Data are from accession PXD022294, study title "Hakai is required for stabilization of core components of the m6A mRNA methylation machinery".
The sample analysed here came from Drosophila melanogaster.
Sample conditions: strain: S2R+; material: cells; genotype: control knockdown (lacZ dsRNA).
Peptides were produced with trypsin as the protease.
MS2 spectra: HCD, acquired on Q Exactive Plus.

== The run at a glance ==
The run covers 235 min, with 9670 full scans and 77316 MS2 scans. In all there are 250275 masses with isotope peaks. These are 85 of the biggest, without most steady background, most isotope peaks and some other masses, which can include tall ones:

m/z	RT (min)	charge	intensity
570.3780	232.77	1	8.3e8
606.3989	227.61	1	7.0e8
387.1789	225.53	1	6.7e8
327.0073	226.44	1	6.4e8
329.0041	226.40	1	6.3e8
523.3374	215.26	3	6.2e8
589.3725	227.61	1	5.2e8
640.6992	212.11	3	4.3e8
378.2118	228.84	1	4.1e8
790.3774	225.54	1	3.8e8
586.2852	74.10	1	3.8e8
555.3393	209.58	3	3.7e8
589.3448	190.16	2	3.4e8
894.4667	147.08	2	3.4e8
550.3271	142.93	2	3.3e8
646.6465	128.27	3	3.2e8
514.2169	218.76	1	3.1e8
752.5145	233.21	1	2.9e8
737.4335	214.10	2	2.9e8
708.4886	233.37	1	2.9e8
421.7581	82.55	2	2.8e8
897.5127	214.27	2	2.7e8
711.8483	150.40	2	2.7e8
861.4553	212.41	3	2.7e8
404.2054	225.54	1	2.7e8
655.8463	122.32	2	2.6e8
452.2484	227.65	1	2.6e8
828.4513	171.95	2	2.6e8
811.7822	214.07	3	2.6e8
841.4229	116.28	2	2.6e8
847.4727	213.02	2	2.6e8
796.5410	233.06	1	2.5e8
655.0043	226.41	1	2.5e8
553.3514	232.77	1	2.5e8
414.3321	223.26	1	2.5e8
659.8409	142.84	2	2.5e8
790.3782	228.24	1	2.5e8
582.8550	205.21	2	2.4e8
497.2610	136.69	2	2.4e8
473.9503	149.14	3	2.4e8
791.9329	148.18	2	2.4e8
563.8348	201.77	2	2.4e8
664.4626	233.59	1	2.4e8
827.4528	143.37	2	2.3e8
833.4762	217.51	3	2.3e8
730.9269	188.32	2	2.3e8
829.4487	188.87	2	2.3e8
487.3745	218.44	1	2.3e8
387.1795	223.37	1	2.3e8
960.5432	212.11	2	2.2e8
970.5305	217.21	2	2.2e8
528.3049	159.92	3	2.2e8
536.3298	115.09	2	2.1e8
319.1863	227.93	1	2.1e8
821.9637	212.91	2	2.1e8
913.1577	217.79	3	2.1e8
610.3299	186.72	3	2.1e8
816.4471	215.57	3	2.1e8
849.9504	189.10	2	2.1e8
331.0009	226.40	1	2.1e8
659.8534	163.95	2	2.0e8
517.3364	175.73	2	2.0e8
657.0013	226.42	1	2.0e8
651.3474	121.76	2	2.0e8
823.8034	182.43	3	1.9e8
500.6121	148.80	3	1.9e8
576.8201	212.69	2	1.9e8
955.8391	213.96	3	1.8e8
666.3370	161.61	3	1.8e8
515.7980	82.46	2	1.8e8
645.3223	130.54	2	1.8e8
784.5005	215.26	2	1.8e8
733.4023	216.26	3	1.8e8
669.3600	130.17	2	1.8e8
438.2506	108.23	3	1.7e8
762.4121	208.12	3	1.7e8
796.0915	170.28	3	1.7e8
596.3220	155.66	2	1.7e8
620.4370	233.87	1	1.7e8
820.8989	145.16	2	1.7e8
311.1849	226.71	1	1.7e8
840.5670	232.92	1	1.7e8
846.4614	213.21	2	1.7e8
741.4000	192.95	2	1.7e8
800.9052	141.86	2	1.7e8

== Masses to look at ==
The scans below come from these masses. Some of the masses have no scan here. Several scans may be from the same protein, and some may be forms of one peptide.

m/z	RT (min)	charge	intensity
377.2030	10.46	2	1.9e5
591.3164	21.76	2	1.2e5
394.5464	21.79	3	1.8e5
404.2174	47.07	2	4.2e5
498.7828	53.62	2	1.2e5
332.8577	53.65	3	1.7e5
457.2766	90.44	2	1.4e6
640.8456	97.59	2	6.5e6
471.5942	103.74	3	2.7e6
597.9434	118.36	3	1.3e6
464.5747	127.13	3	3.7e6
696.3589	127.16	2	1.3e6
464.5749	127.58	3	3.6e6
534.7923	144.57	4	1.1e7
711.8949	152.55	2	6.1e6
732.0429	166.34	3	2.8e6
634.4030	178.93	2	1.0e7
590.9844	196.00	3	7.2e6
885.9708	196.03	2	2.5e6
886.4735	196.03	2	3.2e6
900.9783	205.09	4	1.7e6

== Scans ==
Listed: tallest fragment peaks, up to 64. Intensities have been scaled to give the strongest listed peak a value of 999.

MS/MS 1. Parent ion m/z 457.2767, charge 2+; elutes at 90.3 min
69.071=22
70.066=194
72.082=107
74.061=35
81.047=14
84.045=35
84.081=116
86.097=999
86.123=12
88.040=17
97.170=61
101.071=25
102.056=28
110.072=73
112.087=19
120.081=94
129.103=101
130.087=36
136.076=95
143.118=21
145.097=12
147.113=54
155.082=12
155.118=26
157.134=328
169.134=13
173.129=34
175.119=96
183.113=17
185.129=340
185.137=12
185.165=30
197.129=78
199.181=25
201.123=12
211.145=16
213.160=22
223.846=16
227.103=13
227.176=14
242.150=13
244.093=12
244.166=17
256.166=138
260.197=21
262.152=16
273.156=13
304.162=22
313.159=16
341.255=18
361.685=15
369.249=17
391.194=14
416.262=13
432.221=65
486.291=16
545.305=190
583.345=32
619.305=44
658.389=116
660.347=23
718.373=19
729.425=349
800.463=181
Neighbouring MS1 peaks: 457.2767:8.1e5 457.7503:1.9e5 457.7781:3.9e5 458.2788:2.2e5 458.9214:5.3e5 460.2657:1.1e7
Putative peptide: IAALLQER
Assignment confidence: very high, 99%
Labelled peaks:
69.071=22 <?>
70.066=194 <?>
72.082=107 <?>
74.061=35 <?>
81.047=14 <?>
84.045=35 <immonium E-H2O>
84.081=116 <?>
86.097=999 <immonium L/I>
86.123=12 <?>
88.040=17 <?>
97.170=61 <?>
101.071=25 <immonium Q>
102.056=28 <immonium E>
110.072=73 <?>
112.087=19 <immonium R-NH3>
120.081=94 <?>
129.103=101 <?>
130.087=36 <?>
136.076=95 <?>
143.118=21 <?>
145.097=12 <?>
147.113=54 <?>
155.082=12 <?>
155.118=26 <?>
157.134=328 <a2>
169.134=13 <?>
173.129=34 <?>
175.119=96 <y1>
183.113=17 <?>
185.129=340 <b2>
185.137=12 <?>
185.165=30 <?>
197.129=78 <?>
199.181=25 <int. LL-CO>
201.123=12 <?>
211.145=16 <?>
213.160=22 <?>
223.846=16 <?>
227.103=13 <?>
227.176=14 <int. LL>
242.150=13 <int. LQ>
244.093=12 <?>
244.166=17 <?>
256.166=138 <b3>
260.197=21 <?>
262.152=16 <?>
273.156=13 <y4(2+)>
304.162=22 <y2>
313.159=16 <?>
341.255=18 <a4>
361.685=15 <?>
369.249=17 <b4>
391.194=14 <?>
416.262=13 <?>
432.221=65 <y3>
486.291=16 <?>
545.305=190 <y4>
583.345=32 <?>
619.305=44 <?>
658.389=116 <y5>
660.347=23 <?>
718.373=19 <?>
729.425=349 <y6>
800.463=181 <y7>

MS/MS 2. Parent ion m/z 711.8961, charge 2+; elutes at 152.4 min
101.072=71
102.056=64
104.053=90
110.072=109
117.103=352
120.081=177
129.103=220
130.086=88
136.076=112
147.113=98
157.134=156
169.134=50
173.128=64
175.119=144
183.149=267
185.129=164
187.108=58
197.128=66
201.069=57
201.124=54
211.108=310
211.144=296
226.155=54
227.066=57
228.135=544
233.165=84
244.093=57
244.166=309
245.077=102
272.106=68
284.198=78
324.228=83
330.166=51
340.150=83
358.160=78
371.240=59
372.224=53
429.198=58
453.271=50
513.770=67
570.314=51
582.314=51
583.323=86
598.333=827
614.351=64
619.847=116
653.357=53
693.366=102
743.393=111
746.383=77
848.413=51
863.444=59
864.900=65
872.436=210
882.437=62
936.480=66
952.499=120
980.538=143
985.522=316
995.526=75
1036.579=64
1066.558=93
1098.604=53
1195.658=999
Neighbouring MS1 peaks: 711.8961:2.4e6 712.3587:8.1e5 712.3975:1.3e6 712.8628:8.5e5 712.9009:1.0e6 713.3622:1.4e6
Putative peptide: VQPLLEELEQPK
Assignment confidence: very high, 99%
Labelled peaks:
101.072=71 <immonium Q>
102.056=64 <immonium E>
104.053=90 <?>
110.072=109 <?>
117.103=352 <?>
120.081=177 <?>
129.103=220 <y1-H2O>
130.086=88 <y1-NH3>
136.076=112 <?>
147.113=98 <y1>
157.134=156 <?>
169.134=50 <?>
173.128=64 <?>
175.119=144 <?>
183.149=267 <int. PL-CO>
185.129=164 <?>
187.108=58 <?>
197.128=66 <?>
201.069=57 <?>
201.124=54 <?>
211.108=310 <b2-NH3>
211.144=296 <int. PL>
226.155=54 <y2-H2O>
227.066=57 <?>
228.135=544 <b2>
233.165=84 <?>
244.093=57 <?>
244.166=309 <y2>
245.077=102 <?>
272.106=68 <?>
284.198=78 <?>
324.228=83 <int. PLL>
330.166=51 <?>
340.150=83 <?>
358.160=78 <?>
371.240=59 <?>
372.224=53 <y3>
429.198=58 <?>
453.271=50 <int. PLLE>
513.770=67 <?>
570.314=51 <?>
582.314=51 <int. PLLEE>
583.323=86 <?>
598.333=827 <y10(2+)>
614.351=64 <y5>
619.847=116 <?>
653.357=53 <y11-H2O(2+)>
693.366=102 <?>
743.393=111 <y6>
746.383=77 <?>
848.413=51 <?>
863.444=59 <?>
864.900=65 <?>
872.436=210 <y7>
882.437=62 <?>
936.480=66 <?>
952.499=120 <?>
980.538=143 <?>
985.522=316 <y8>
995.526=75 <?>
1036.579=64 <?>
1066.558=93 <?>
1098.604=53 <y9>
1195.658=999 <y10>

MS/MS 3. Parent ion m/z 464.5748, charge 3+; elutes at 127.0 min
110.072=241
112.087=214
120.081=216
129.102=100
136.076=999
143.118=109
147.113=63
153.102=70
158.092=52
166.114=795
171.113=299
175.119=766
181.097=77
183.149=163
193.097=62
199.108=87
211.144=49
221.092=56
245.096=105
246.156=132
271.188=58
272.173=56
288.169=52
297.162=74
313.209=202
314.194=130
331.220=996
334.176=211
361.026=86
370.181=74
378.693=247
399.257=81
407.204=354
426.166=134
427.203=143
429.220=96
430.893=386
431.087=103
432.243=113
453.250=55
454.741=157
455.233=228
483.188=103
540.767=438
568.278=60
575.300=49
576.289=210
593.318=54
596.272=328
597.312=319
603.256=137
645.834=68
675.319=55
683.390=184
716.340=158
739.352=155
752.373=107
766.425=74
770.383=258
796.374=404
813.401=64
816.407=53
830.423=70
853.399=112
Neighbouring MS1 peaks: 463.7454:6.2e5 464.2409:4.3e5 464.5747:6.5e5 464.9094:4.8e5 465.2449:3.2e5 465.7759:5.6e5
Putative peptide: TPLGGIHLC(nem)EAR
Assignment confidence: very high, 99%
Labelled peaks:
110.072=241 <immonium H>
112.087=214 <immonium R-NH3>
120.081=216 <?>
129.102=100 <?>
136.076=999 <?>
143.118=109 <?>
147.113=63 <?>
153.102=70 <?>
158.092=52 <y1-NH3>
166.114=795 <?>
171.113=299 <a2>
175.119=766 <y1>
181.097=77 <b2-H2O>
183.149=163 <?>
193.097=62 <?>
199.108=87 <b2>
211.144=49 <?>
221.092=56 <?>
245.096=105 <?>
246.156=132 <y2>
271.188=58 <?>
272.173=56 <?>
288.169=52 <?>
297.162=74 <?>
313.209=202 <?>
314.194=130 <?>
331.220=996 <?>
334.176=211 <?>
361.026=86 <?>
370.181=74 <?>
378.693=247 <?>
399.257=81 <?>
407.204=354 <?>
426.166=134 <?>
427.203=143 <y6(2+)>
429.220=96 <?>
430.893=386 <y11(3+)>
431.087=103 <?>
432.243=113 <?>
453.250=55 <?>
454.741=157 <?>
455.233=228 <?>
483.188=103 <?>
540.767=438 <y9(2+)>
568.278=60 <?>
575.300=49 <?>
576.289=210 <?>
593.318=54 <?>
596.272=328 <?>
597.312=319 <y10(2+)>
603.256=137 <y4>
645.834=68 <y11(2+)>
675.319=55 <?>
683.390=184 <?>
716.340=158 <y5>
739.352=155 <?>
752.373=107 <?>
766.425=74 <?>
770.383=258 <?>
796.374=404 <?>
813.401=64 <?>
816.407=53 <?>
830.423=70 <?>
853.399=112 <y6>

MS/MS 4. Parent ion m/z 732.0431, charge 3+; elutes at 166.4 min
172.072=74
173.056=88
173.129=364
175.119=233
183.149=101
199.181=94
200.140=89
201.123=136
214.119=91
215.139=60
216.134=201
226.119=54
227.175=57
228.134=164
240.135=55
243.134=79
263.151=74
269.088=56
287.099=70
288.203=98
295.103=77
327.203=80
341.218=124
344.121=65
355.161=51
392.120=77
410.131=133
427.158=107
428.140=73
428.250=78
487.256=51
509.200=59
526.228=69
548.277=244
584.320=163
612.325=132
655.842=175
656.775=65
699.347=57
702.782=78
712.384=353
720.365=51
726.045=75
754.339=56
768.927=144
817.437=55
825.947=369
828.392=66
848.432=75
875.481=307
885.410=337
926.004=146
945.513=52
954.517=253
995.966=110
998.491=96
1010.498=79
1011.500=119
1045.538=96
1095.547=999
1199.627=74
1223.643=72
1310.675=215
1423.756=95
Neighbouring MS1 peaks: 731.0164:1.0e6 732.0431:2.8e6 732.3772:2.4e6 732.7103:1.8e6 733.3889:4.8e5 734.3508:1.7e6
Putative peptide: DGNGTVNIISKPIGEDFYVR
Assignment confidence: very high, 99%
Labelled peaks:
172.072=74 <int. GN>
173.056=88 <b2>
173.129=364 <int. TV-CO>
175.119=233 <y1>
183.149=101 <?>
199.181=94 <int. II-CO>
200.140=89 <int. NI-CO>
201.123=136 <int. TV>
214.119=91 <int. VN>
215.139=60 <?>
216.134=201 <int. SK>
226.119=54 <?>
227.175=57 <int. II>
228.134=164 <int. NI>
240.135=55 <?>
243.134=79 <?>
263.151=74 <?>
269.088=56 <b3-H2O>
287.099=70 <b3>
288.203=98 <?>
295.103=77 <?>
327.203=80 <int. VNI>
341.218=124 <int. NII>
344.121=65 <b4>
355.161=51 <?>
392.120=77 <?>
410.131=133 <?>
427.158=107 <b5-H2O>
428.140=73 <b5-NH3>
428.250=78 <int. TVNI>
487.256=51 <?>
509.200=59 <?>
526.228=69 <b6-H2O>
548.277=244 <y9(2+)>
584.320=163 <y4>
612.325=132 <y10(2+)>
655.842=175 <y11(2+)>
656.775=65 <?>
699.347=57 <y5>
702.782=78 <?>
712.384=353 <y12(2+)>
720.365=51 <?>
726.045=75 <prec-H2O(3+)>
754.339=56 <b8-NH3>
768.927=144 <y13(2+)>
817.437=55 <y14-NH3(2+)>
825.947=369 <y14(2+)>
828.392=66 <y6>
848.432=75 <?>
875.481=307 <y15(2+)>
885.410=337 <y7>
926.004=146 <y16(2+)>
945.513=52 <y17-H2O(2+)>
954.517=253 <y17(2+)>
995.966=110 <?>
998.491=96 <y8>
1010.498=79 <b19(2+)>
1011.500=119 <?>
1045.538=96 <?>
1095.547=999 <y9>
1199.627=74 <?>
1223.643=72 <y10>
1310.675=215 <y11>
1423.756=95 <y12>

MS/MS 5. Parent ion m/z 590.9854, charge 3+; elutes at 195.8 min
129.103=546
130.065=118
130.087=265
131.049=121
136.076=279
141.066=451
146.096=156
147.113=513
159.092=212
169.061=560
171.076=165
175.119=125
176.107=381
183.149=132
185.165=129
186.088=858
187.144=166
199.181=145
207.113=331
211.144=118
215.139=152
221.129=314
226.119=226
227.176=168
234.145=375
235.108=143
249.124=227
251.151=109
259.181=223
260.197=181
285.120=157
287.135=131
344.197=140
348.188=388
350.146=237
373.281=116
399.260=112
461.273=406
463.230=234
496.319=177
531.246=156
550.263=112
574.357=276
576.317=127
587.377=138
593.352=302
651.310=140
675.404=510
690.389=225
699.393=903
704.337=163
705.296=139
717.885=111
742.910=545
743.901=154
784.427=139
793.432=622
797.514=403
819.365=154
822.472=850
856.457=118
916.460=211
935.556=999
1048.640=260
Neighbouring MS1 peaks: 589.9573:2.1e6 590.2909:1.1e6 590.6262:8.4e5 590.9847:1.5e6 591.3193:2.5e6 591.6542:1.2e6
Putative peptide: ANTSPDHIIFTLLNSK
Assignment confidence: very high, 99%
Labelled peaks:
129.103=546 <y1-H2O>
130.065=118 <?>
130.087=265 <y1-NH3>
131.049=121 <?>
136.076=279 <?>
141.066=451 <?>
146.096=156 <?>
147.113=513 <y1>
159.092=212 <?>
169.061=560 <b2-NH3>
171.076=165 <?>
175.119=125 <?>
176.107=381 <?>
183.149=132 <?>
185.165=129 <?>
186.088=858 <b2>
187.144=166 <int. TL-CO>
199.181=145 <int. II-CO>
207.113=331 <?>
211.144=118 <?>
215.139=152 <int. TL>
221.129=314 <int. FT-CO>
226.119=226 <?>
227.176=168 <int. II>
234.145=375 <y2>
235.108=143 <?>
249.124=227 <int. FT>
251.151=109 <int. HI>
259.181=223 <?>
260.197=181 <?>
285.120=157 <?>
287.135=131 <b3>
344.197=140 <?>
348.188=388 <y3>
350.146=237 <int. PDH>
373.281=116 <?>
399.260=112 <?>
461.273=406 <y4>
463.230=234 <int. PDHI>
496.319=177 <?>
531.246=156 <?>
550.263=112 <?>
574.357=276 <y5>
576.317=127 <int. PDHII>
587.377=138 <?>
593.352=302 <y10(2+)>
651.310=140 <?>
675.404=510 <y6>
690.389=225 <y12-H2O(2+)>
699.393=903 <y12(2+)>
704.337=163 <?>
705.296=139 <b7-H2O>
717.885=111 <?>
742.910=545 <y13(2+)>
743.901=154 <?>
784.427=139 <y14-H2O(2+)>
793.432=622 <y14(2+)>
797.514=403 <?>
819.365=154 <b8-NH3>
822.472=850 <y7>
856.457=118 <?>
916.460=211 <?>
935.556=999 <y8>
1048.640=260 <y9>

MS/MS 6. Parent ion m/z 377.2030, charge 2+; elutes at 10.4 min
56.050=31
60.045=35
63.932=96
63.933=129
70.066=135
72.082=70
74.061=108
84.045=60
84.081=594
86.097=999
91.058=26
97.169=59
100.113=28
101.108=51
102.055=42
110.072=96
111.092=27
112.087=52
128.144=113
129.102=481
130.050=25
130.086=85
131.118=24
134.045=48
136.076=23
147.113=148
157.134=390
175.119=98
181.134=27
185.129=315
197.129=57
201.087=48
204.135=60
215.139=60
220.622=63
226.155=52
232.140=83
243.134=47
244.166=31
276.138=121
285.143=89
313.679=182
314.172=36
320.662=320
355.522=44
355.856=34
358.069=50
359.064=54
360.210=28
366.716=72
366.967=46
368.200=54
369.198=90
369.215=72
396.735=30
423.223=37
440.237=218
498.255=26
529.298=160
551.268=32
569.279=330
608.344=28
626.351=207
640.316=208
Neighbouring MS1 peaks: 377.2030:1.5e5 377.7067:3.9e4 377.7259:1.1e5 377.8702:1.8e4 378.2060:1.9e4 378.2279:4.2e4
Putative peptide: LAEAHGR
Assignment confidence: very high, 99%
Labelled peaks:
56.050=31 <?>
60.045=35 <?>
63.932=96 <?>
63.933=129 <?>
70.066=135 <?>
72.082=70 <?>
74.061=108 <?>
84.045=60 <immonium E-H2O>
84.081=594 <?>
86.097=999 <immonium L/I>
91.058=26 <?>
97.169=59 <?>
100.113=28 <?>
101.108=51 <?>
102.055=42 <immonium E>
110.072=96 <immonium H>
111.092=27 <?>
112.087=52 <immonium R-NH3>
128.144=113 <?>
129.102=481 <?>
130.050=25 <?>
130.086=85 <?>
131.118=24 <?>
134.045=48 <?>
136.076=23 <?>
147.113=148 <?>
157.134=390 <a2>
175.119=98 <y1>
181.134=27 <?>
185.129=315 <b2>
197.129=57 <?>
201.087=48 <int. AE>
204.135=60 <?>
215.139=60 <?>
220.622=63 <y4(2+)>
226.155=52 <?>
232.140=83 <y2>
243.134=47 <?>
244.166=31 <?>
276.138=121 <y5-H2O(2+)>
285.143=89 <y5(2+)>
313.679=182 <?>
314.172=36 <b3>
320.662=320 <y6(2+)>
355.522=44 <?>
355.856=34 <?>
358.069=50 <?>
359.064=54 <?>
360.210=28 <?>
366.716=72 <?>
366.967=46 <?>
368.200=54 <prec-H2O(2+)>
369.198=90 <y3>
369.215=72 <?>
396.735=30 <?>
423.223=37 <?>
440.237=218 <y4>
498.255=26 <?>
529.298=160 <?>
551.268=32 <y5-H2O>
569.279=330 <y5>
608.344=28 <?>
626.351=207 <?>
640.316=208 <y6>

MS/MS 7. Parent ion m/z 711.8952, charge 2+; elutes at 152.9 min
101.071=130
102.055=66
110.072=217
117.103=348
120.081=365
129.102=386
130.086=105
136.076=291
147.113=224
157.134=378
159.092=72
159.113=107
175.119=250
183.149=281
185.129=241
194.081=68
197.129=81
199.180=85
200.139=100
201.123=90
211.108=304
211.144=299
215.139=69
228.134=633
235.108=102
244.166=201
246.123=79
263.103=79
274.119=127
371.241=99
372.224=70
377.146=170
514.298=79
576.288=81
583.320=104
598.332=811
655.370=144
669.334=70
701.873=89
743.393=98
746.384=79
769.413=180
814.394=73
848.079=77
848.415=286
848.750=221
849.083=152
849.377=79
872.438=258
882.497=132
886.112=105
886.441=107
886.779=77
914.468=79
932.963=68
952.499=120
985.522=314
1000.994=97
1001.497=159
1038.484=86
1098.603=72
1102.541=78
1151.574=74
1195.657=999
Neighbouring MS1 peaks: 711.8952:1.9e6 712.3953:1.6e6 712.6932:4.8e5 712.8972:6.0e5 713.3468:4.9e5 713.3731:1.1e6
The same precursor as scan 2. The peaks in common include scan 2's y2, y3, y6, y7, y8, y9, y10 and y10(2+).
Putative peptide: VQPLLEELEQPK
Assignment confidence: very high, 99%
Labelled peaks:
101.071=130 <immonium Q>
102.055=66 <immonium E>
110.072=217 <?>
117.103=348 <?>
120.081=365 <?>
129.102=386 <y1-H2O>
130.086=105 <y1-NH3>
136.076=291 <?>
147.113=224 <y1>
157.134=378 <?>
159.092=72 <?>
159.113=107 <?>
175.119=250 <?>
183.149=281 <?>
185.129=241 <?>
194.081=68 <?>
197.129=81 <?>
199.180=85 <?>
200.139=100 <a2>
201.123=90 <?>
211.108=304 <b2-NH3>
211.144=299 <?>
215.139=69 <?>
228.134=633 <b2>
235.108=102 <?>
244.166=201 <y2>
246.123=79 <?>
263.103=79 <?>
274.119=127 <?>
371.241=99 <?>
372.224=70 <y3>
377.146=170 <?>
514.298=79 <?>
576.288=81 <?>
583.320=104 <?>
598.332=811 <y10(2+)>
655.370=144 <?>
669.334=70 <?>
701.873=89 <?>
743.393=98 <y6>
746.384=79 <?>
769.413=180 <?>
814.394=73 <?>
848.079=77 <?>
848.415=286 <?>
848.750=221 <?>
849.083=152 <?>
849.377=79 <?>
872.438=258 <y7>
882.497=132 <?>
886.112=105 <?>
886.441=107 <?>
886.779=77 <?>
914.468=79 <?>
932.963=68 <?>
952.499=120 <?>
985.522=314 <y8>
1000.994=97 <?>
1001.497=159 <?>
1038.484=86 <?>
1098.603=72 <y9>
1102.541=78 <?>
1151.574=74 <?>
1195.657=999 <y10>

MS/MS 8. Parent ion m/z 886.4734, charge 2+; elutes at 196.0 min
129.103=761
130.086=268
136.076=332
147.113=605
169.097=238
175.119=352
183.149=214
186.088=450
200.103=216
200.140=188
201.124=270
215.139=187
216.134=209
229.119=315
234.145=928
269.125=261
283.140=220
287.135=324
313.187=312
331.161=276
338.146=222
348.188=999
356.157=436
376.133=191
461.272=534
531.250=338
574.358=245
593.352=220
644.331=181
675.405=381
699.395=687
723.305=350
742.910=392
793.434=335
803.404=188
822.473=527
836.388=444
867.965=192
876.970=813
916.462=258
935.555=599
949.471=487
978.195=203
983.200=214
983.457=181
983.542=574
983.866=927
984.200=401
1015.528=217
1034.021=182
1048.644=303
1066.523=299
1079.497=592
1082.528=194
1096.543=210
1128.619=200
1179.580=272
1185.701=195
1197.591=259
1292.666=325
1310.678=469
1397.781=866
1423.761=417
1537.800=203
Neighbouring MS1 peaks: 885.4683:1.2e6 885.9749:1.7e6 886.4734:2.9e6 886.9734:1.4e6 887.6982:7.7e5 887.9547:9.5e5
Putative peptide: ANTSPDHIIFTLLNSK selected as M+1
Assignment confidence: very high, 99%
Labelled peaks:
129.103=761 <y1-H2O>
130.086=268 <y1-NH3>
136.076=332 <?>
147.113=605 <y1>
169.097=238 <?>
175.119=352 <?>
183.149=214 <?>
186.088=450 <b2>
200.103=216 <?>
200.140=188 <?>
201.124=270 <?>
215.139=187 <int. TL>
216.134=209 <y2-H2O>
229.119=315 <?>
234.145=928 <y2>
269.125=261 <b3-H2O>
283.140=220 <?>
287.135=324 <b3>
313.187=312 <?>
331.161=276 <y3-NH3>
338.146=222 <?>
348.188=999 <y3>
356.157=436 <b4-H2O>
376.133=191 <?>
461.272=534 <y4>
531.250=338 <?>
574.358=245 <y5>
593.352=220 <y10(2+)>
644.331=181 <?>
675.405=381 <y6>
699.395=687 <y12(2+)>
723.305=350 <b7>
742.910=392 <y13(2+)>
793.434=335 <y14(2+)>
803.404=188 <?>
822.473=527 <y7>
836.388=444 <b8>
867.965=192 <?>
876.970=813 <prec-H2O(2+)>
916.462=258 <?>
935.555=599 <y8>
949.471=487 <b9>
978.195=203 <?>
983.200=214 <?>
983.457=181 <?>
983.542=574 <?>
983.866=927 <?>
984.200=401 <?>
1015.528=217 <?>
1034.021=182 <?>
1048.644=303 <y9>
1066.523=299 <?>
1079.497=592 <?>
1082.528=194 <?>
1096.543=210 <b10>
1128.619=200 <?>
1179.580=272 <b11-H2O>
1185.701=195 <y10>
1197.591=259 <b11>
1292.666=325 <b12-H2O>
1310.678=469 <b12>
1397.781=866 <y12>
1423.761=417 <b13>
1537.800=203 <b14>

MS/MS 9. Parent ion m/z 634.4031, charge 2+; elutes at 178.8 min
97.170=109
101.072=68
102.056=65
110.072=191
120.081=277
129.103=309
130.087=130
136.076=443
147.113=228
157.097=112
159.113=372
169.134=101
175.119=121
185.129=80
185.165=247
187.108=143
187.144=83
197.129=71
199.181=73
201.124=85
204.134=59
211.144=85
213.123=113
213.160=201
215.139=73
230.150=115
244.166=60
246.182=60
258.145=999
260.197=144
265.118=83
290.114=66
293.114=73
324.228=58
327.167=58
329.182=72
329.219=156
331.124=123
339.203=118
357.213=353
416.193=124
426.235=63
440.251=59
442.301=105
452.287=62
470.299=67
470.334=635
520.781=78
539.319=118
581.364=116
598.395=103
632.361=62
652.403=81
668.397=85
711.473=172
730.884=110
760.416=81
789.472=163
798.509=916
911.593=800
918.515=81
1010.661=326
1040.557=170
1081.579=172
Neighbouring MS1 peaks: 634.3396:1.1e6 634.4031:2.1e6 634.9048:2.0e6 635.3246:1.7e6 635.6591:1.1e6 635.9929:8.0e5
Putative peptide: SGIVLSIQPIIK
Assignment confidence: very high, 99%
Labelled peaks:
97.170=109 <?>
101.072=68 <immonium Q>
102.056=65 <?>
110.072=191 <?>
120.081=277 <?>
129.103=309 <y1-H2O>
130.087=130 <y1-NH3>
136.076=443 <?>
147.113=228 <y1>
157.097=112 <?>
159.113=372 <?>
169.134=101 <?>
175.119=121 <?>
185.129=80 <?>
185.165=247 <int. IV-CO>
187.108=143 <?>
187.144=83 <?>
197.129=71 <?>
199.181=73 <?>
201.124=85 <int. LS>
204.134=59 <?>
211.144=85 <int. PI>
213.123=113 <?>
213.160=201 <int. IV>
215.139=73 <?>
230.150=115 <a3>
244.166=60 <?>
246.182=60 <?>
258.145=999 <b3>
260.197=144 <y2>
265.118=83 <?>
290.114=66 <?>
293.114=73 <?>
324.228=58 <int. PII>
327.167=58 <?>
329.182=72 <int. SIQ>
329.219=156 <a4>
331.124=123 <?>
339.203=118 <b4-H2O>
357.213=353 <b4>
416.193=124 <?>
426.235=63 <int. SIQP>
440.251=59 <?>
442.301=105 <a5>
452.287=62 <b5-H2O>
470.299=67 <b5>
470.334=635 <y4>
520.781=78 <?>
539.319=118 <b6-H2O>
581.364=116 <y5-NH3>
598.395=103 <y5>
632.361=62 <?>
652.403=81 <b7-H2O>
668.397=85 <?>
711.473=172 <y6>
730.884=110 <?>
760.416=81 <?>
789.472=163 <?>
798.509=916 <y7>
911.593=800 <y8>
918.515=81 <?>
1010.661=326 <y9>
1040.557=170 <?>
1081.579=172 <?>

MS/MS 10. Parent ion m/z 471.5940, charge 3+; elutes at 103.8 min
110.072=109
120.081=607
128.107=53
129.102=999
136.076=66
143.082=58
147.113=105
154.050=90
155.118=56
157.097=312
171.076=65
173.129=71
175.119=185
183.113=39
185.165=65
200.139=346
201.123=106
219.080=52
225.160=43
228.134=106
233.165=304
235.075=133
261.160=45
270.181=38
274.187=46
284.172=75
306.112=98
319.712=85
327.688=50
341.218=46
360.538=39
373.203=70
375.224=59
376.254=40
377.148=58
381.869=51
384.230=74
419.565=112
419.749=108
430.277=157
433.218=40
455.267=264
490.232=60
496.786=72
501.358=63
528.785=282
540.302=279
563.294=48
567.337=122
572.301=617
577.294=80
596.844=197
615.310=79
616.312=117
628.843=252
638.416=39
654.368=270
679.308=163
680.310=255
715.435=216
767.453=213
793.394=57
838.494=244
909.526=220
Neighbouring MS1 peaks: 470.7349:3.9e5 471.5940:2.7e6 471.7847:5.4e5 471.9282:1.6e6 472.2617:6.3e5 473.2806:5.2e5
Putative peptide: GVLSM(ox)AALSHGVVR
Assignment confidence: very high, 99%
Labelled peaks:
110.072=109 <immonium H>
120.081=607 <?>
128.107=53 <?>
129.102=999 <a2>
136.076=66 <?>
143.082=58 <int. AA>
147.113=105 <?>
154.050=90 <?>
155.118=56 <?>
157.097=312 <b2>
171.076=65 <?>
173.129=71 <int. LS-CO>
175.119=185 <y1>
183.113=39 <int. LS-H2O>
185.165=65 <?>
200.139=346 <?>
201.123=106 <int. LS>
219.080=52 <int. M(ox)A>
225.160=43 <?>
228.134=106 <?>
233.165=304 <?>
235.075=133 <int. SM(ox)>
261.160=45 <?>
270.181=38 <b3>
274.187=46 <y2>
284.172=75 <y5(2+)>
306.112=98 <int. SM(ox)A>
319.712=85 <?>
327.688=50 <y6(2+)>
341.218=46 <?>
360.538=39 <?>
373.203=70 <?>
375.224=59 <y7-H2O(2+)>
376.254=40 <?>
377.148=58 <int. SM(ox)AA>
381.869=51 <y11(3+)>
384.230=74 <y7(2+)>
419.565=112 <y12(3+)>
419.749=108 <y8(2+)>
430.277=157 <y4>
433.218=40 <?>
455.267=264 <y9(2+)>
490.232=60 <?>
496.786=72 <y10-CH4SO(2+)>
501.358=63 <?>
528.785=282 <y10(2+)>
540.302=279 <y11-CH4SO(2+)>
563.294=48 <y11-H2O(2+)>
567.337=122 <y5>
572.301=617 <y11(2+)>
577.294=80 <?>
596.844=197 <y12-CH4SO(2+)>
615.310=79 <?>
616.312=117 <?>
628.843=252 <y12(2+)>
638.416=39 <?>
654.368=270 <y6>
679.308=163 <?>
680.310=255 <?>
715.435=216 <?>
767.453=213 <y7>
793.394=57 <?>
838.494=244 <y8>
909.526=220 <y9>

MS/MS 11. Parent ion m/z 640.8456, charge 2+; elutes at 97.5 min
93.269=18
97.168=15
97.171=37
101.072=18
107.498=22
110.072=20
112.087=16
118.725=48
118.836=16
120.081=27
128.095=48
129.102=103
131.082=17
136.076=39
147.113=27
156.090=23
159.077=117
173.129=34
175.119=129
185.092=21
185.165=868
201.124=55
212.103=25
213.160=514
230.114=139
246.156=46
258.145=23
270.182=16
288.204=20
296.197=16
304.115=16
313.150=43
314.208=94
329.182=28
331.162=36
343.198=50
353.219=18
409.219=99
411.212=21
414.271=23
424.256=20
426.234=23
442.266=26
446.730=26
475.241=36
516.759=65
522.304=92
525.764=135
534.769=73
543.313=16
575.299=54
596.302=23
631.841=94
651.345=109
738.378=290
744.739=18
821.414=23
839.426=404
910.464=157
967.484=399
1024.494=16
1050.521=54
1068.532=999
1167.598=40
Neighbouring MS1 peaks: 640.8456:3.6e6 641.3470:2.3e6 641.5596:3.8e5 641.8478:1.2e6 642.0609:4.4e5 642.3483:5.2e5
Putative peptide: LVTGATSELYAR
Assignment confidence: very high, 99%
Labelled peaks:
93.269=18 <?>
97.168=15 <?>
97.171=37 <?>
101.072=18 <?>
107.498=22 <?>
110.072=20 <?>
112.087=16 <immonium R-NH3>
118.725=48 <?>
118.836=16 <?>
120.081=27 <?>
128.095=48 <?>
129.102=103 <?>
131.082=17 <int. TG-CO>
136.076=39 <immonium Y>
147.113=27 <?>
156.090=23 <?>
159.077=117 <int. TG>
173.129=34 <int. VT-CO>
175.119=129 <y1>
185.092=21 <?>
185.165=868 <a2>
201.124=55 <int. VT>
212.103=25 <int. TGA-H2O>
213.160=514 <b2>
230.114=139 <int. TGA>
246.156=46 <y2>
258.145=23 <int. VTG>
270.182=16 <?>
288.204=20 <?>
296.197=16 <b3-H2O>
304.115=16 <?>
313.150=43 <?>
314.208=94 <b3>
329.182=28 <int. VTGA>
331.162=36 <int. TGAT>
343.198=50 <?>
353.219=18 <b4-H2O>
409.219=99 <y3>
411.212=21 <y7-H2O(2+)>
414.271=23 <a5>
424.256=20 <b5-H2O>
426.234=23 <?>
442.266=26 <b5>
446.730=26 <y8-H2O(2+)>
475.241=36 <y9-H2O(2+)>
516.759=65 <?>
522.304=92 <y4>
525.764=135 <y10-H2O(2+)>
534.769=73 <y10(2+)>
543.313=16 <b6>
575.299=54 <y11-H2O(2+)>
596.302=23 <?>
631.841=94 <prec-H2O(2+)>
651.345=109 <y5>
738.378=290 <y6>
744.739=18 <?>
821.414=23 <y7-H2O>
839.426=404 <y7>
910.464=157 <y8>
967.484=399 <y9>
1024.494=16 <?>
1050.521=54 <y10-H2O>
1068.532=999 <y10>
1167.598=40 <y11>

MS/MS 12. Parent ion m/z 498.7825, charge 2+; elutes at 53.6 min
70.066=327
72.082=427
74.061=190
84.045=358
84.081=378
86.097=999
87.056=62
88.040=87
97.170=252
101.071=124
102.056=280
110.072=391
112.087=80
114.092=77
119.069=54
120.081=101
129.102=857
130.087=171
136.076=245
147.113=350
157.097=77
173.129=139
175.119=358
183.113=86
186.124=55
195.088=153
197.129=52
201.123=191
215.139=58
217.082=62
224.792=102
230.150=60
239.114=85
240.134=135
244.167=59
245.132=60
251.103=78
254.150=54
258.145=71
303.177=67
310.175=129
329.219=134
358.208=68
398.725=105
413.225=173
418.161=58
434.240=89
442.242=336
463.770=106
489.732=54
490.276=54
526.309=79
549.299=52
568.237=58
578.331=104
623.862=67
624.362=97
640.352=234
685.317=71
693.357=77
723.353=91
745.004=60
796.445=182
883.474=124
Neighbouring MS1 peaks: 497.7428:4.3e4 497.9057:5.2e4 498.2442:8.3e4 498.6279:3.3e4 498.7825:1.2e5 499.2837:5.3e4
Putative peptide: LSGVNITHR
Assignment confidence: very high, 99%
Labelled peaks:
70.066=327 <?>
72.082=427 <immonium V>
74.061=190 <immonium T>
84.045=358 <?>
84.081=378 <?>
86.097=999 <immonium L/I>
87.056=62 <immonium N>
88.040=87 <?>
97.170=252 <?>
101.071=124 <?>
102.056=280 <?>
110.072=391 <immonium H>
112.087=80 <immonium R-NH3>
114.092=77 <?>
119.069=54 <?>
120.081=101 <?>
129.102=857 <?>
130.087=171 <?>
136.076=245 <?>
147.113=350 <?>
157.097=77 <?>
173.129=139 <a2>
175.119=358 <y1>
183.113=86 <b2-H2O>
186.124=55 <?>
195.088=153 <?>
197.129=52 <?>
201.123=191 <b2>
215.139=58 <?>
217.082=62 <?>
224.792=102 <?>
230.150=60 <a3>
239.114=85 <?>
240.134=135 <b3-H2O>
244.167=59 <?>
245.132=60 <?>
251.103=78 <?>
254.150=54 <?>
258.145=71 <b3>
303.177=67 <?>
310.175=129 <?>
329.219=134 <?>
358.208=68 <?>
398.725=105 <y7(2+)>
413.225=173 <y3>
418.161=58 <?>
434.240=89 <?>
442.242=336 <y8(2+)>
463.770=106 <?>
489.732=54 <?>
490.276=54 <?>
526.309=79 <y4>
549.299=52 <?>
568.237=58 <?>
578.331=104 <?>
623.862=67 <?>
624.362=97 <?>
640.352=234 <y5>
685.317=71 <?>
693.357=77 <?>
723.353=91 <?>
745.004=60 <?>
796.445=182 <y7>
883.474=124 <y8>

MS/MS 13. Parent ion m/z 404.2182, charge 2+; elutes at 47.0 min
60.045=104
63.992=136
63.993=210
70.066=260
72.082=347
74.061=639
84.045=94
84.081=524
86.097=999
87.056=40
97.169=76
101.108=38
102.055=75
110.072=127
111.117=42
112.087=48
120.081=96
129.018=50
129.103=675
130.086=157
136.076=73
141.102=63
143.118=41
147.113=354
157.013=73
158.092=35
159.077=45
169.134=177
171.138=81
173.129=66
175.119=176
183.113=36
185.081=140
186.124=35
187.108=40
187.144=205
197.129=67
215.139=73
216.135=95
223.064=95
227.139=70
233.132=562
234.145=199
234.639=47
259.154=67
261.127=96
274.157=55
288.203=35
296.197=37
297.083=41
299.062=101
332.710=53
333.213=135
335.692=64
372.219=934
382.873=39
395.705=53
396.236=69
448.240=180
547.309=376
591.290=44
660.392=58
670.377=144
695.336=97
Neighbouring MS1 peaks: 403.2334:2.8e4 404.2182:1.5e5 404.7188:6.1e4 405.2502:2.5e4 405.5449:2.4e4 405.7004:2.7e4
Putative peptide: M(ox)IVDVSK
Assignment confidence: very high, 99%
Labelled peaks:
60.045=104 <immonium S>
63.992=136 <?>
63.993=210 <?>
70.066=260 <?>
72.082=347 <immonium V>
74.061=639 <?>
84.045=94 <?>
84.081=524 <immonium K-NH3>
86.097=999 <immonium L/I>
87.056=40 <?>
97.169=76 <?>
101.108=38 <immonium K>
102.055=75 <?>
110.072=127 <?>
111.117=42 <?>
112.087=48 <?>
120.081=96 <?>
129.018=50 <?>
129.103=675 <y1-H2O>
130.086=157 <y1-NH3>
136.076=73 <?>
141.102=63 <?>
143.118=41 <?>
147.113=354 <y1>
157.013=73 <?>
158.092=35 <?>
159.077=45 <?>
169.134=177 <?>
171.138=81 <?>
173.129=66 <?>
175.119=176 <?>
183.113=36 <?>
185.081=140 <?>
186.124=35 <?>
187.108=40 <?>
187.144=205 <?>
197.129=67 <b2-CH4SO>
215.139=73 <?>
216.135=95 <y2-H2O>
223.064=95 <?>
227.139=70 <?>
233.132=562 <a2>
234.145=199 <y2>
234.639=47 <?>
259.154=67 <?>
261.127=96 <b2>
274.157=55 <y5(2+)>
288.203=35 <?>
296.197=37 <b3-CH4SO>
297.083=41 <?>
299.062=101 <?>
332.710=53 <?>
333.213=135 <y3>
335.692=64 <?>
372.219=934 <prec-CH4SO(2+)>
382.873=39 <?>
395.705=53 <prec-NH3(2+)>
396.236=69 <?>
448.240=180 <y4>
547.309=376 <y5>
591.290=44 <?>
660.392=58 <y6>
670.377=144 <?>
695.336=97 <?>

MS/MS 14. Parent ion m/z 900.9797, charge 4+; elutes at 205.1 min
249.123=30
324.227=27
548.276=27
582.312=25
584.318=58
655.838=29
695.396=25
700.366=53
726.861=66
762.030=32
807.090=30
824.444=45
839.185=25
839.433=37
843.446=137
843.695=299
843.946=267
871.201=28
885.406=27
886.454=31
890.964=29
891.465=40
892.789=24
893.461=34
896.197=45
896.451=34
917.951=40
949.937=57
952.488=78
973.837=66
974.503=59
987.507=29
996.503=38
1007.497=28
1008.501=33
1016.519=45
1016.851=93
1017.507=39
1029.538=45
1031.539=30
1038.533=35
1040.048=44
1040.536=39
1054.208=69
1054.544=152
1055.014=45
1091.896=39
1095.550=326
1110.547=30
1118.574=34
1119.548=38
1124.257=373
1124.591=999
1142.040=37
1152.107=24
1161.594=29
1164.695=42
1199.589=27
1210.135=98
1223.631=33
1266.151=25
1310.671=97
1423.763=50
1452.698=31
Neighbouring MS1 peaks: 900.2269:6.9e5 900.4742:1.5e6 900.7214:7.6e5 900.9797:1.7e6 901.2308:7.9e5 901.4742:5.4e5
Putative peptide: VQPLLEELEQPKDGNGTVNIISKPIGEDFYVR selected as M+3
Assignment confidence: very high, 99%
Labelled peaks:
249.123=30 <?>
324.227=27 <int. PLL>
548.276=27 <y9(2+)>
582.312=25 <int. PLLEE>
584.318=58 <y4>
655.838=29 <y11(2+)>
695.396=25 <int. PLLEEL>
700.366=53 <?>
726.861=66 <?>
762.030=32 <?>
807.090=30 <y22(3+)>
824.444=45 <?>
839.185=25 <?>
839.433=37 <?>
843.446=137 <y30(4+)>
843.695=299 <y30(4+) 13C>
843.946=267 <y30(4+) 13C2>
871.201=28 <?>
885.406=27 <y7>
886.454=31 <?>
890.964=29 <?>
891.465=40 <?>
892.789=24 <y24(3+)>
893.461=34 <?>
896.197=45 <?>
896.451=34 <?>
917.951=40 <?>
949.937=57 <?>
952.488=78 <?>
973.837=66 <?>
974.503=59 <b18(2+)>
987.507=29 <?>
996.503=38 <?>
1007.497=28 <?>
1008.501=33 <?>
1016.519=45 <y27(3+)>
1016.851=93 <y27(3+) 13C>
1017.507=39 <?>
1029.538=45 <?>
1031.539=30 <b19(2+)>
1038.533=35 <?>
1040.048=44 <y19(2+)>
1040.536=39 <?>
1054.208=69 <y28(3+)>
1054.544=152 <b29(3+)>
1055.014=45 <?>
1091.896=39 <y29(3+)>
1095.550=326 <y9>
1110.547=30 <?>
1118.574=34 <?>
1119.548=38 <?>
1124.257=373 <y30(3+)>
1124.591=999 <y30(3+) 13C>
1142.040=37 <?>
1152.107=24 <?>
1161.594=29 <y21(2+)>
1164.695=42 <?>
1199.589=27 <?>
1210.135=98 <y22(2+)>
1223.631=33 <y10>
1266.151=25 <?>
1310.671=97 <y11>
1423.763=50 <y12>
1452.698=31 <?>

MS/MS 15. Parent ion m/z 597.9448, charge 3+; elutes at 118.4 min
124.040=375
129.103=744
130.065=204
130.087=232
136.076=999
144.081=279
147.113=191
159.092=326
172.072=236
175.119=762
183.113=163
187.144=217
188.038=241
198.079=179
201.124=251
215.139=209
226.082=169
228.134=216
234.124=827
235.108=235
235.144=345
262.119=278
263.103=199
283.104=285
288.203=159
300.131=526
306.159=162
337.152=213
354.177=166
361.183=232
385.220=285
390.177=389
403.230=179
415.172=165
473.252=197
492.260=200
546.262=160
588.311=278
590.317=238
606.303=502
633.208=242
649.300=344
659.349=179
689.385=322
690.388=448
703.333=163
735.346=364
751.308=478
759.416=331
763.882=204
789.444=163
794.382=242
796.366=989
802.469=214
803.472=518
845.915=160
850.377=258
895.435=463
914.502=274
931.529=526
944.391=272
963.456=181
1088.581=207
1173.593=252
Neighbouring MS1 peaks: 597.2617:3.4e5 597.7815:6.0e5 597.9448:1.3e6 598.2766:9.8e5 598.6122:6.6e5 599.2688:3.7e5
Putative peptide: GM(ox)NYHPIDIENSVMR
Assignment confidence: very high, 99%
Labelled peaks:
124.040=375 <?>
129.103=744 <?>
130.065=204 <?>
130.087=232 <?>
136.076=999 <immonium Y>
144.081=279 <?>
147.113=191 <?>
159.092=326 <?>
172.072=236 <?>
175.119=762 <y1>
183.113=163 <?>
187.144=217 <?>
188.038=241 <?>
198.079=179 <?>
201.124=251 <?>
215.139=209 <?>
226.082=169 <?>
228.134=216 <?>
234.124=827 <?>
235.108=235 <?>
235.144=345 <?>
262.119=278 <?>
263.103=199 <?>
283.104=285 <?>
288.203=159 <?>
300.131=526 <?>
306.159=162 <y2>
337.152=213 <?>
354.177=166 <?>
361.183=232 <?>
385.220=285 <?>
390.177=389 <?>
403.230=179 <?>
415.172=165 <?>
473.252=197 <?>
492.260=200 <y4>
546.262=160 <?>
588.311=278 <?>
590.317=238 <?>
606.303=502 <y5>
633.208=242 <?>
649.300=344 <?>
659.349=179 <?>
689.385=322 <?>
690.388=448 <?>
703.333=163 <?>
735.346=364 <y6>
751.308=478 <?>
759.416=331 <?>
763.882=204 <?>
789.444=163 <?>
794.382=242 <y13(2+)>
796.366=989 <?>
802.469=214 <?>
803.472=518 <?>
845.915=160 <?>
850.377=258 <?>
895.435=463 <?>
914.502=274 <?>
931.529=526 <?>
944.391=272 <b8>
963.456=181 <y8>
1088.581=207 <?>
1173.593=252 <y10>

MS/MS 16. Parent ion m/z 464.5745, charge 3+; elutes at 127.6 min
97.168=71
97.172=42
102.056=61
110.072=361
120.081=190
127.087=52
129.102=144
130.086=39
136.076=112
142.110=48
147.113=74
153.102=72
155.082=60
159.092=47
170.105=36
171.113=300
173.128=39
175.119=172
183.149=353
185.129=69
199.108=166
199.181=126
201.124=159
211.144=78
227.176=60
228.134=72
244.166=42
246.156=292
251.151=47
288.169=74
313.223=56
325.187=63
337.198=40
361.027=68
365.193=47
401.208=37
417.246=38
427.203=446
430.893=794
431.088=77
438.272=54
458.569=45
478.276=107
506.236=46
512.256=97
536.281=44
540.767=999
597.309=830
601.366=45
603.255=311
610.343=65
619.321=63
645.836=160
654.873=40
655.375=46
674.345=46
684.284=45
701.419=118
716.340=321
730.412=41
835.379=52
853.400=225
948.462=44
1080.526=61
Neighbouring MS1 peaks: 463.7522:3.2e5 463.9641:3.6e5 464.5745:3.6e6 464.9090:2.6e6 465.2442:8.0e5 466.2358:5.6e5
The same precursor as scan 3. The peaks in common include that scan's y4, y5, y6, y6(2+), y9(2+), y10(2+), y11(2+) and y11(3+).
Putative peptide: TPLGGIHLC(nem)EAR
Assignment confidence: very high, 99%
Labelled peaks:
97.168=71 <?>
97.172=42 <?>
102.056=61 <immonium E>
110.072=361 <immonium H>
120.081=190 <?>
127.087=52 <?>
129.102=144 <?>
130.086=39 <?>
136.076=112 <?>
142.110=48 <?>
147.113=74 <?>
153.102=72 <?>
155.082=60 <?>
159.092=47 <?>
170.105=36 <?>
171.113=300 <a2>
173.128=39 <?>
175.119=172 <y1>
183.149=353 <int. PL-CO>
185.129=69 <?>
199.108=166 <b2>
199.181=126 <?>
201.124=159 <?>
211.144=78 <int. PL>
227.176=60 <?>
228.134=72 <int. LGG>
244.166=42 <?>
246.156=292 <y2>
251.151=47 <int. IH>
288.169=74 <?>
313.223=56 <?>
325.187=63 <int. PLGG>
337.198=40 <?>
361.027=68 <?>
365.193=47 <int. GGIH>
401.208=37 <?>
417.246=38 <?>
427.203=446 <y6(2+)>
430.893=794 <y11(3+)>
431.088=77 <?>
438.272=54 <int. PLGGI>
458.569=45 <prec-H2O(3+)>
478.276=107 <?>
506.236=46 <?>
512.256=97 <y8(2+)>
536.281=44 <?>
540.767=999 <y9(2+)>
597.309=830 <y10(2+)>
601.366=45 <?>
603.255=311 <y4>
610.343=65 <?>
619.321=63 <?>
645.836=160 <y11(2+)>
654.873=40 <?>
655.375=46 <?>
674.345=46 <?>
684.284=45 <?>
701.419=118 <?>
716.340=321 <y5>
730.412=41 <?>
835.379=52 <?>
853.400=225 <y6>
948.462=44 <?>
1080.526=61 <y9>

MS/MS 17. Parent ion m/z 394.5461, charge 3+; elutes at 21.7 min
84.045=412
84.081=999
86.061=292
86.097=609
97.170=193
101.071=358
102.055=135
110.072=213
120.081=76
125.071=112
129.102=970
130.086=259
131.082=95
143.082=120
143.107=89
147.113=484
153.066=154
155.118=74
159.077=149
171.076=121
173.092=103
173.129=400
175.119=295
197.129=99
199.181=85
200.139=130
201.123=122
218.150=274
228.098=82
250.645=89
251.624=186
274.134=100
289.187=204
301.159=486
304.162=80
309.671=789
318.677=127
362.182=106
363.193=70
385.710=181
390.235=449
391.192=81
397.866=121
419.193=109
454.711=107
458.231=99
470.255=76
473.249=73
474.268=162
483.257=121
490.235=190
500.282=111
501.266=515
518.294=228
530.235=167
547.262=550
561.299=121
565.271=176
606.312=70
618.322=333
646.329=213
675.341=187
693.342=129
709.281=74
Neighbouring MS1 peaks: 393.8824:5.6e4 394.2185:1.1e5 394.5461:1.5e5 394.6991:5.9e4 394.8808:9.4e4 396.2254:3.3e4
Putative peptide: ELHQGVQTAAK
Assignment confidence: very high, 99%
Labelled peaks:
84.045=412 <immonium E-H2O>
84.081=999 <immonium K-NH3>
86.061=292 <?>
86.097=609 <immonium L/I>
97.170=193 <?>
101.071=358 <immonium Q>
102.055=135 <a1>
110.072=213 <immonium H>
120.081=76 <?>
125.071=112 <?>
129.102=970 <y1-H2O>
130.086=259 <y1-NH3>
131.082=95 <?>
143.082=120 <?>
143.107=89 <?>
147.113=484 <y1>
153.066=154 <?>
155.118=74 <?>
159.077=149 <?>
171.076=121 <?>
173.092=103 <?>
173.129=400 <?>
175.119=295 <?>
197.129=99 <?>
199.181=85 <?>
200.139=130 <y2-H2O>
201.123=122 <y2-NH3>
218.150=274 <y2>
228.098=82 <?>
250.645=89 <y5-H2O(2+)>
251.624=186 <?>
274.134=100 <b5-H2O(2+)>
289.187=204 <y3>
301.159=486 <?>
304.162=80 <?>
309.671=789 <?>
318.677=127 <?>
362.182=106 <b3-H2O>
363.193=70 <?>
385.710=181 <?>
390.235=449 <y4>
391.192=81 <?>
397.866=121 <?>
419.193=109 <?>
454.711=107 <?>
458.231=99 <?>
470.255=76 <y9(2+)>
473.249=73 <?>
474.268=162 <?>
483.257=121 <?>
490.235=190 <?>
500.282=111 <y5-H2O>
501.266=515 <y5-NH3>
518.294=228 <y5>
530.235=167 <?>
547.262=550 <b5-H2O>
561.299=121 <?>
565.271=176 <b5>
606.312=70 <?>
618.322=333 <?>
646.329=213 <b6-H2O>
675.341=187 <?>
693.342=129 <?>
709.281=74 <?>

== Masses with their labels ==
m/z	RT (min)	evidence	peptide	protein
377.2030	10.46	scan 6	LAEAHGR	DIP2
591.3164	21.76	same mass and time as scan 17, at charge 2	ELHQGVQTAAK	DIP2
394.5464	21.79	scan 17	ELHQGVQTAAK	DIP2
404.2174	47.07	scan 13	M(ox)IVDVSK	DIP2
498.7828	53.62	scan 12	LSGVNITHR	DIP2
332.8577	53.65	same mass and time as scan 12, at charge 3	LSGVNITHR	DIP2
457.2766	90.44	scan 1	IAALLQER	DIP2
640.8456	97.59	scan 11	LVTGATSELYAR	DIP2
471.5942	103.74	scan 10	GVLSM(ox)AALSHGVVR	DIP2
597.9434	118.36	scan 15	GM(ox)NYHPIDIENSVMR	DIP2
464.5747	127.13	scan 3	TPLGGIHLC(nem)EAR	DIP2
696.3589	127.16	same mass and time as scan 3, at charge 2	TPLGGIHLC(nem)EAR	DIP2
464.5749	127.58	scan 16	TPLGGIHLC(nem)EAR	DIP2
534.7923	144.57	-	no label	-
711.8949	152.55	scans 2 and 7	VQPLLEELEQPK	DIP2
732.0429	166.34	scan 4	DGNGTVNIISKPIGEDFYVR	DIP2
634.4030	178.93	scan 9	SGIVLSIQPIIK	DIP2
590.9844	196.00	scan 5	ANTSPDHIIFTLLNSK	DIP2
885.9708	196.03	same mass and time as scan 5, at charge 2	ANTSPDHIIFTLLNSK	DIP2
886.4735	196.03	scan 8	ANTSPDHIIFTLLNSK selected as M+1	DIP2
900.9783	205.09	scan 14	VQPLLEELEQPKDGNGTVNIISKPIGEDFYVR selected as M+3	DIP2

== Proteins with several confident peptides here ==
- Scans 1, 2, 3, 4, 5, 6, 7, 8, 9, 10, 11, 12, 13, 14, 15, 16 and 17: 14 peptides of Disco-interacting protein 2 (DIP2, Q9W0S9). These scans cover residues 811-824, 892-923, 1037-1048, 1077-1087, 1117-1123, 1146-1161, 1180-1187, 1240-1258, 1312-1320, 1568-1579 and 1668-1682 of its 1773 residues.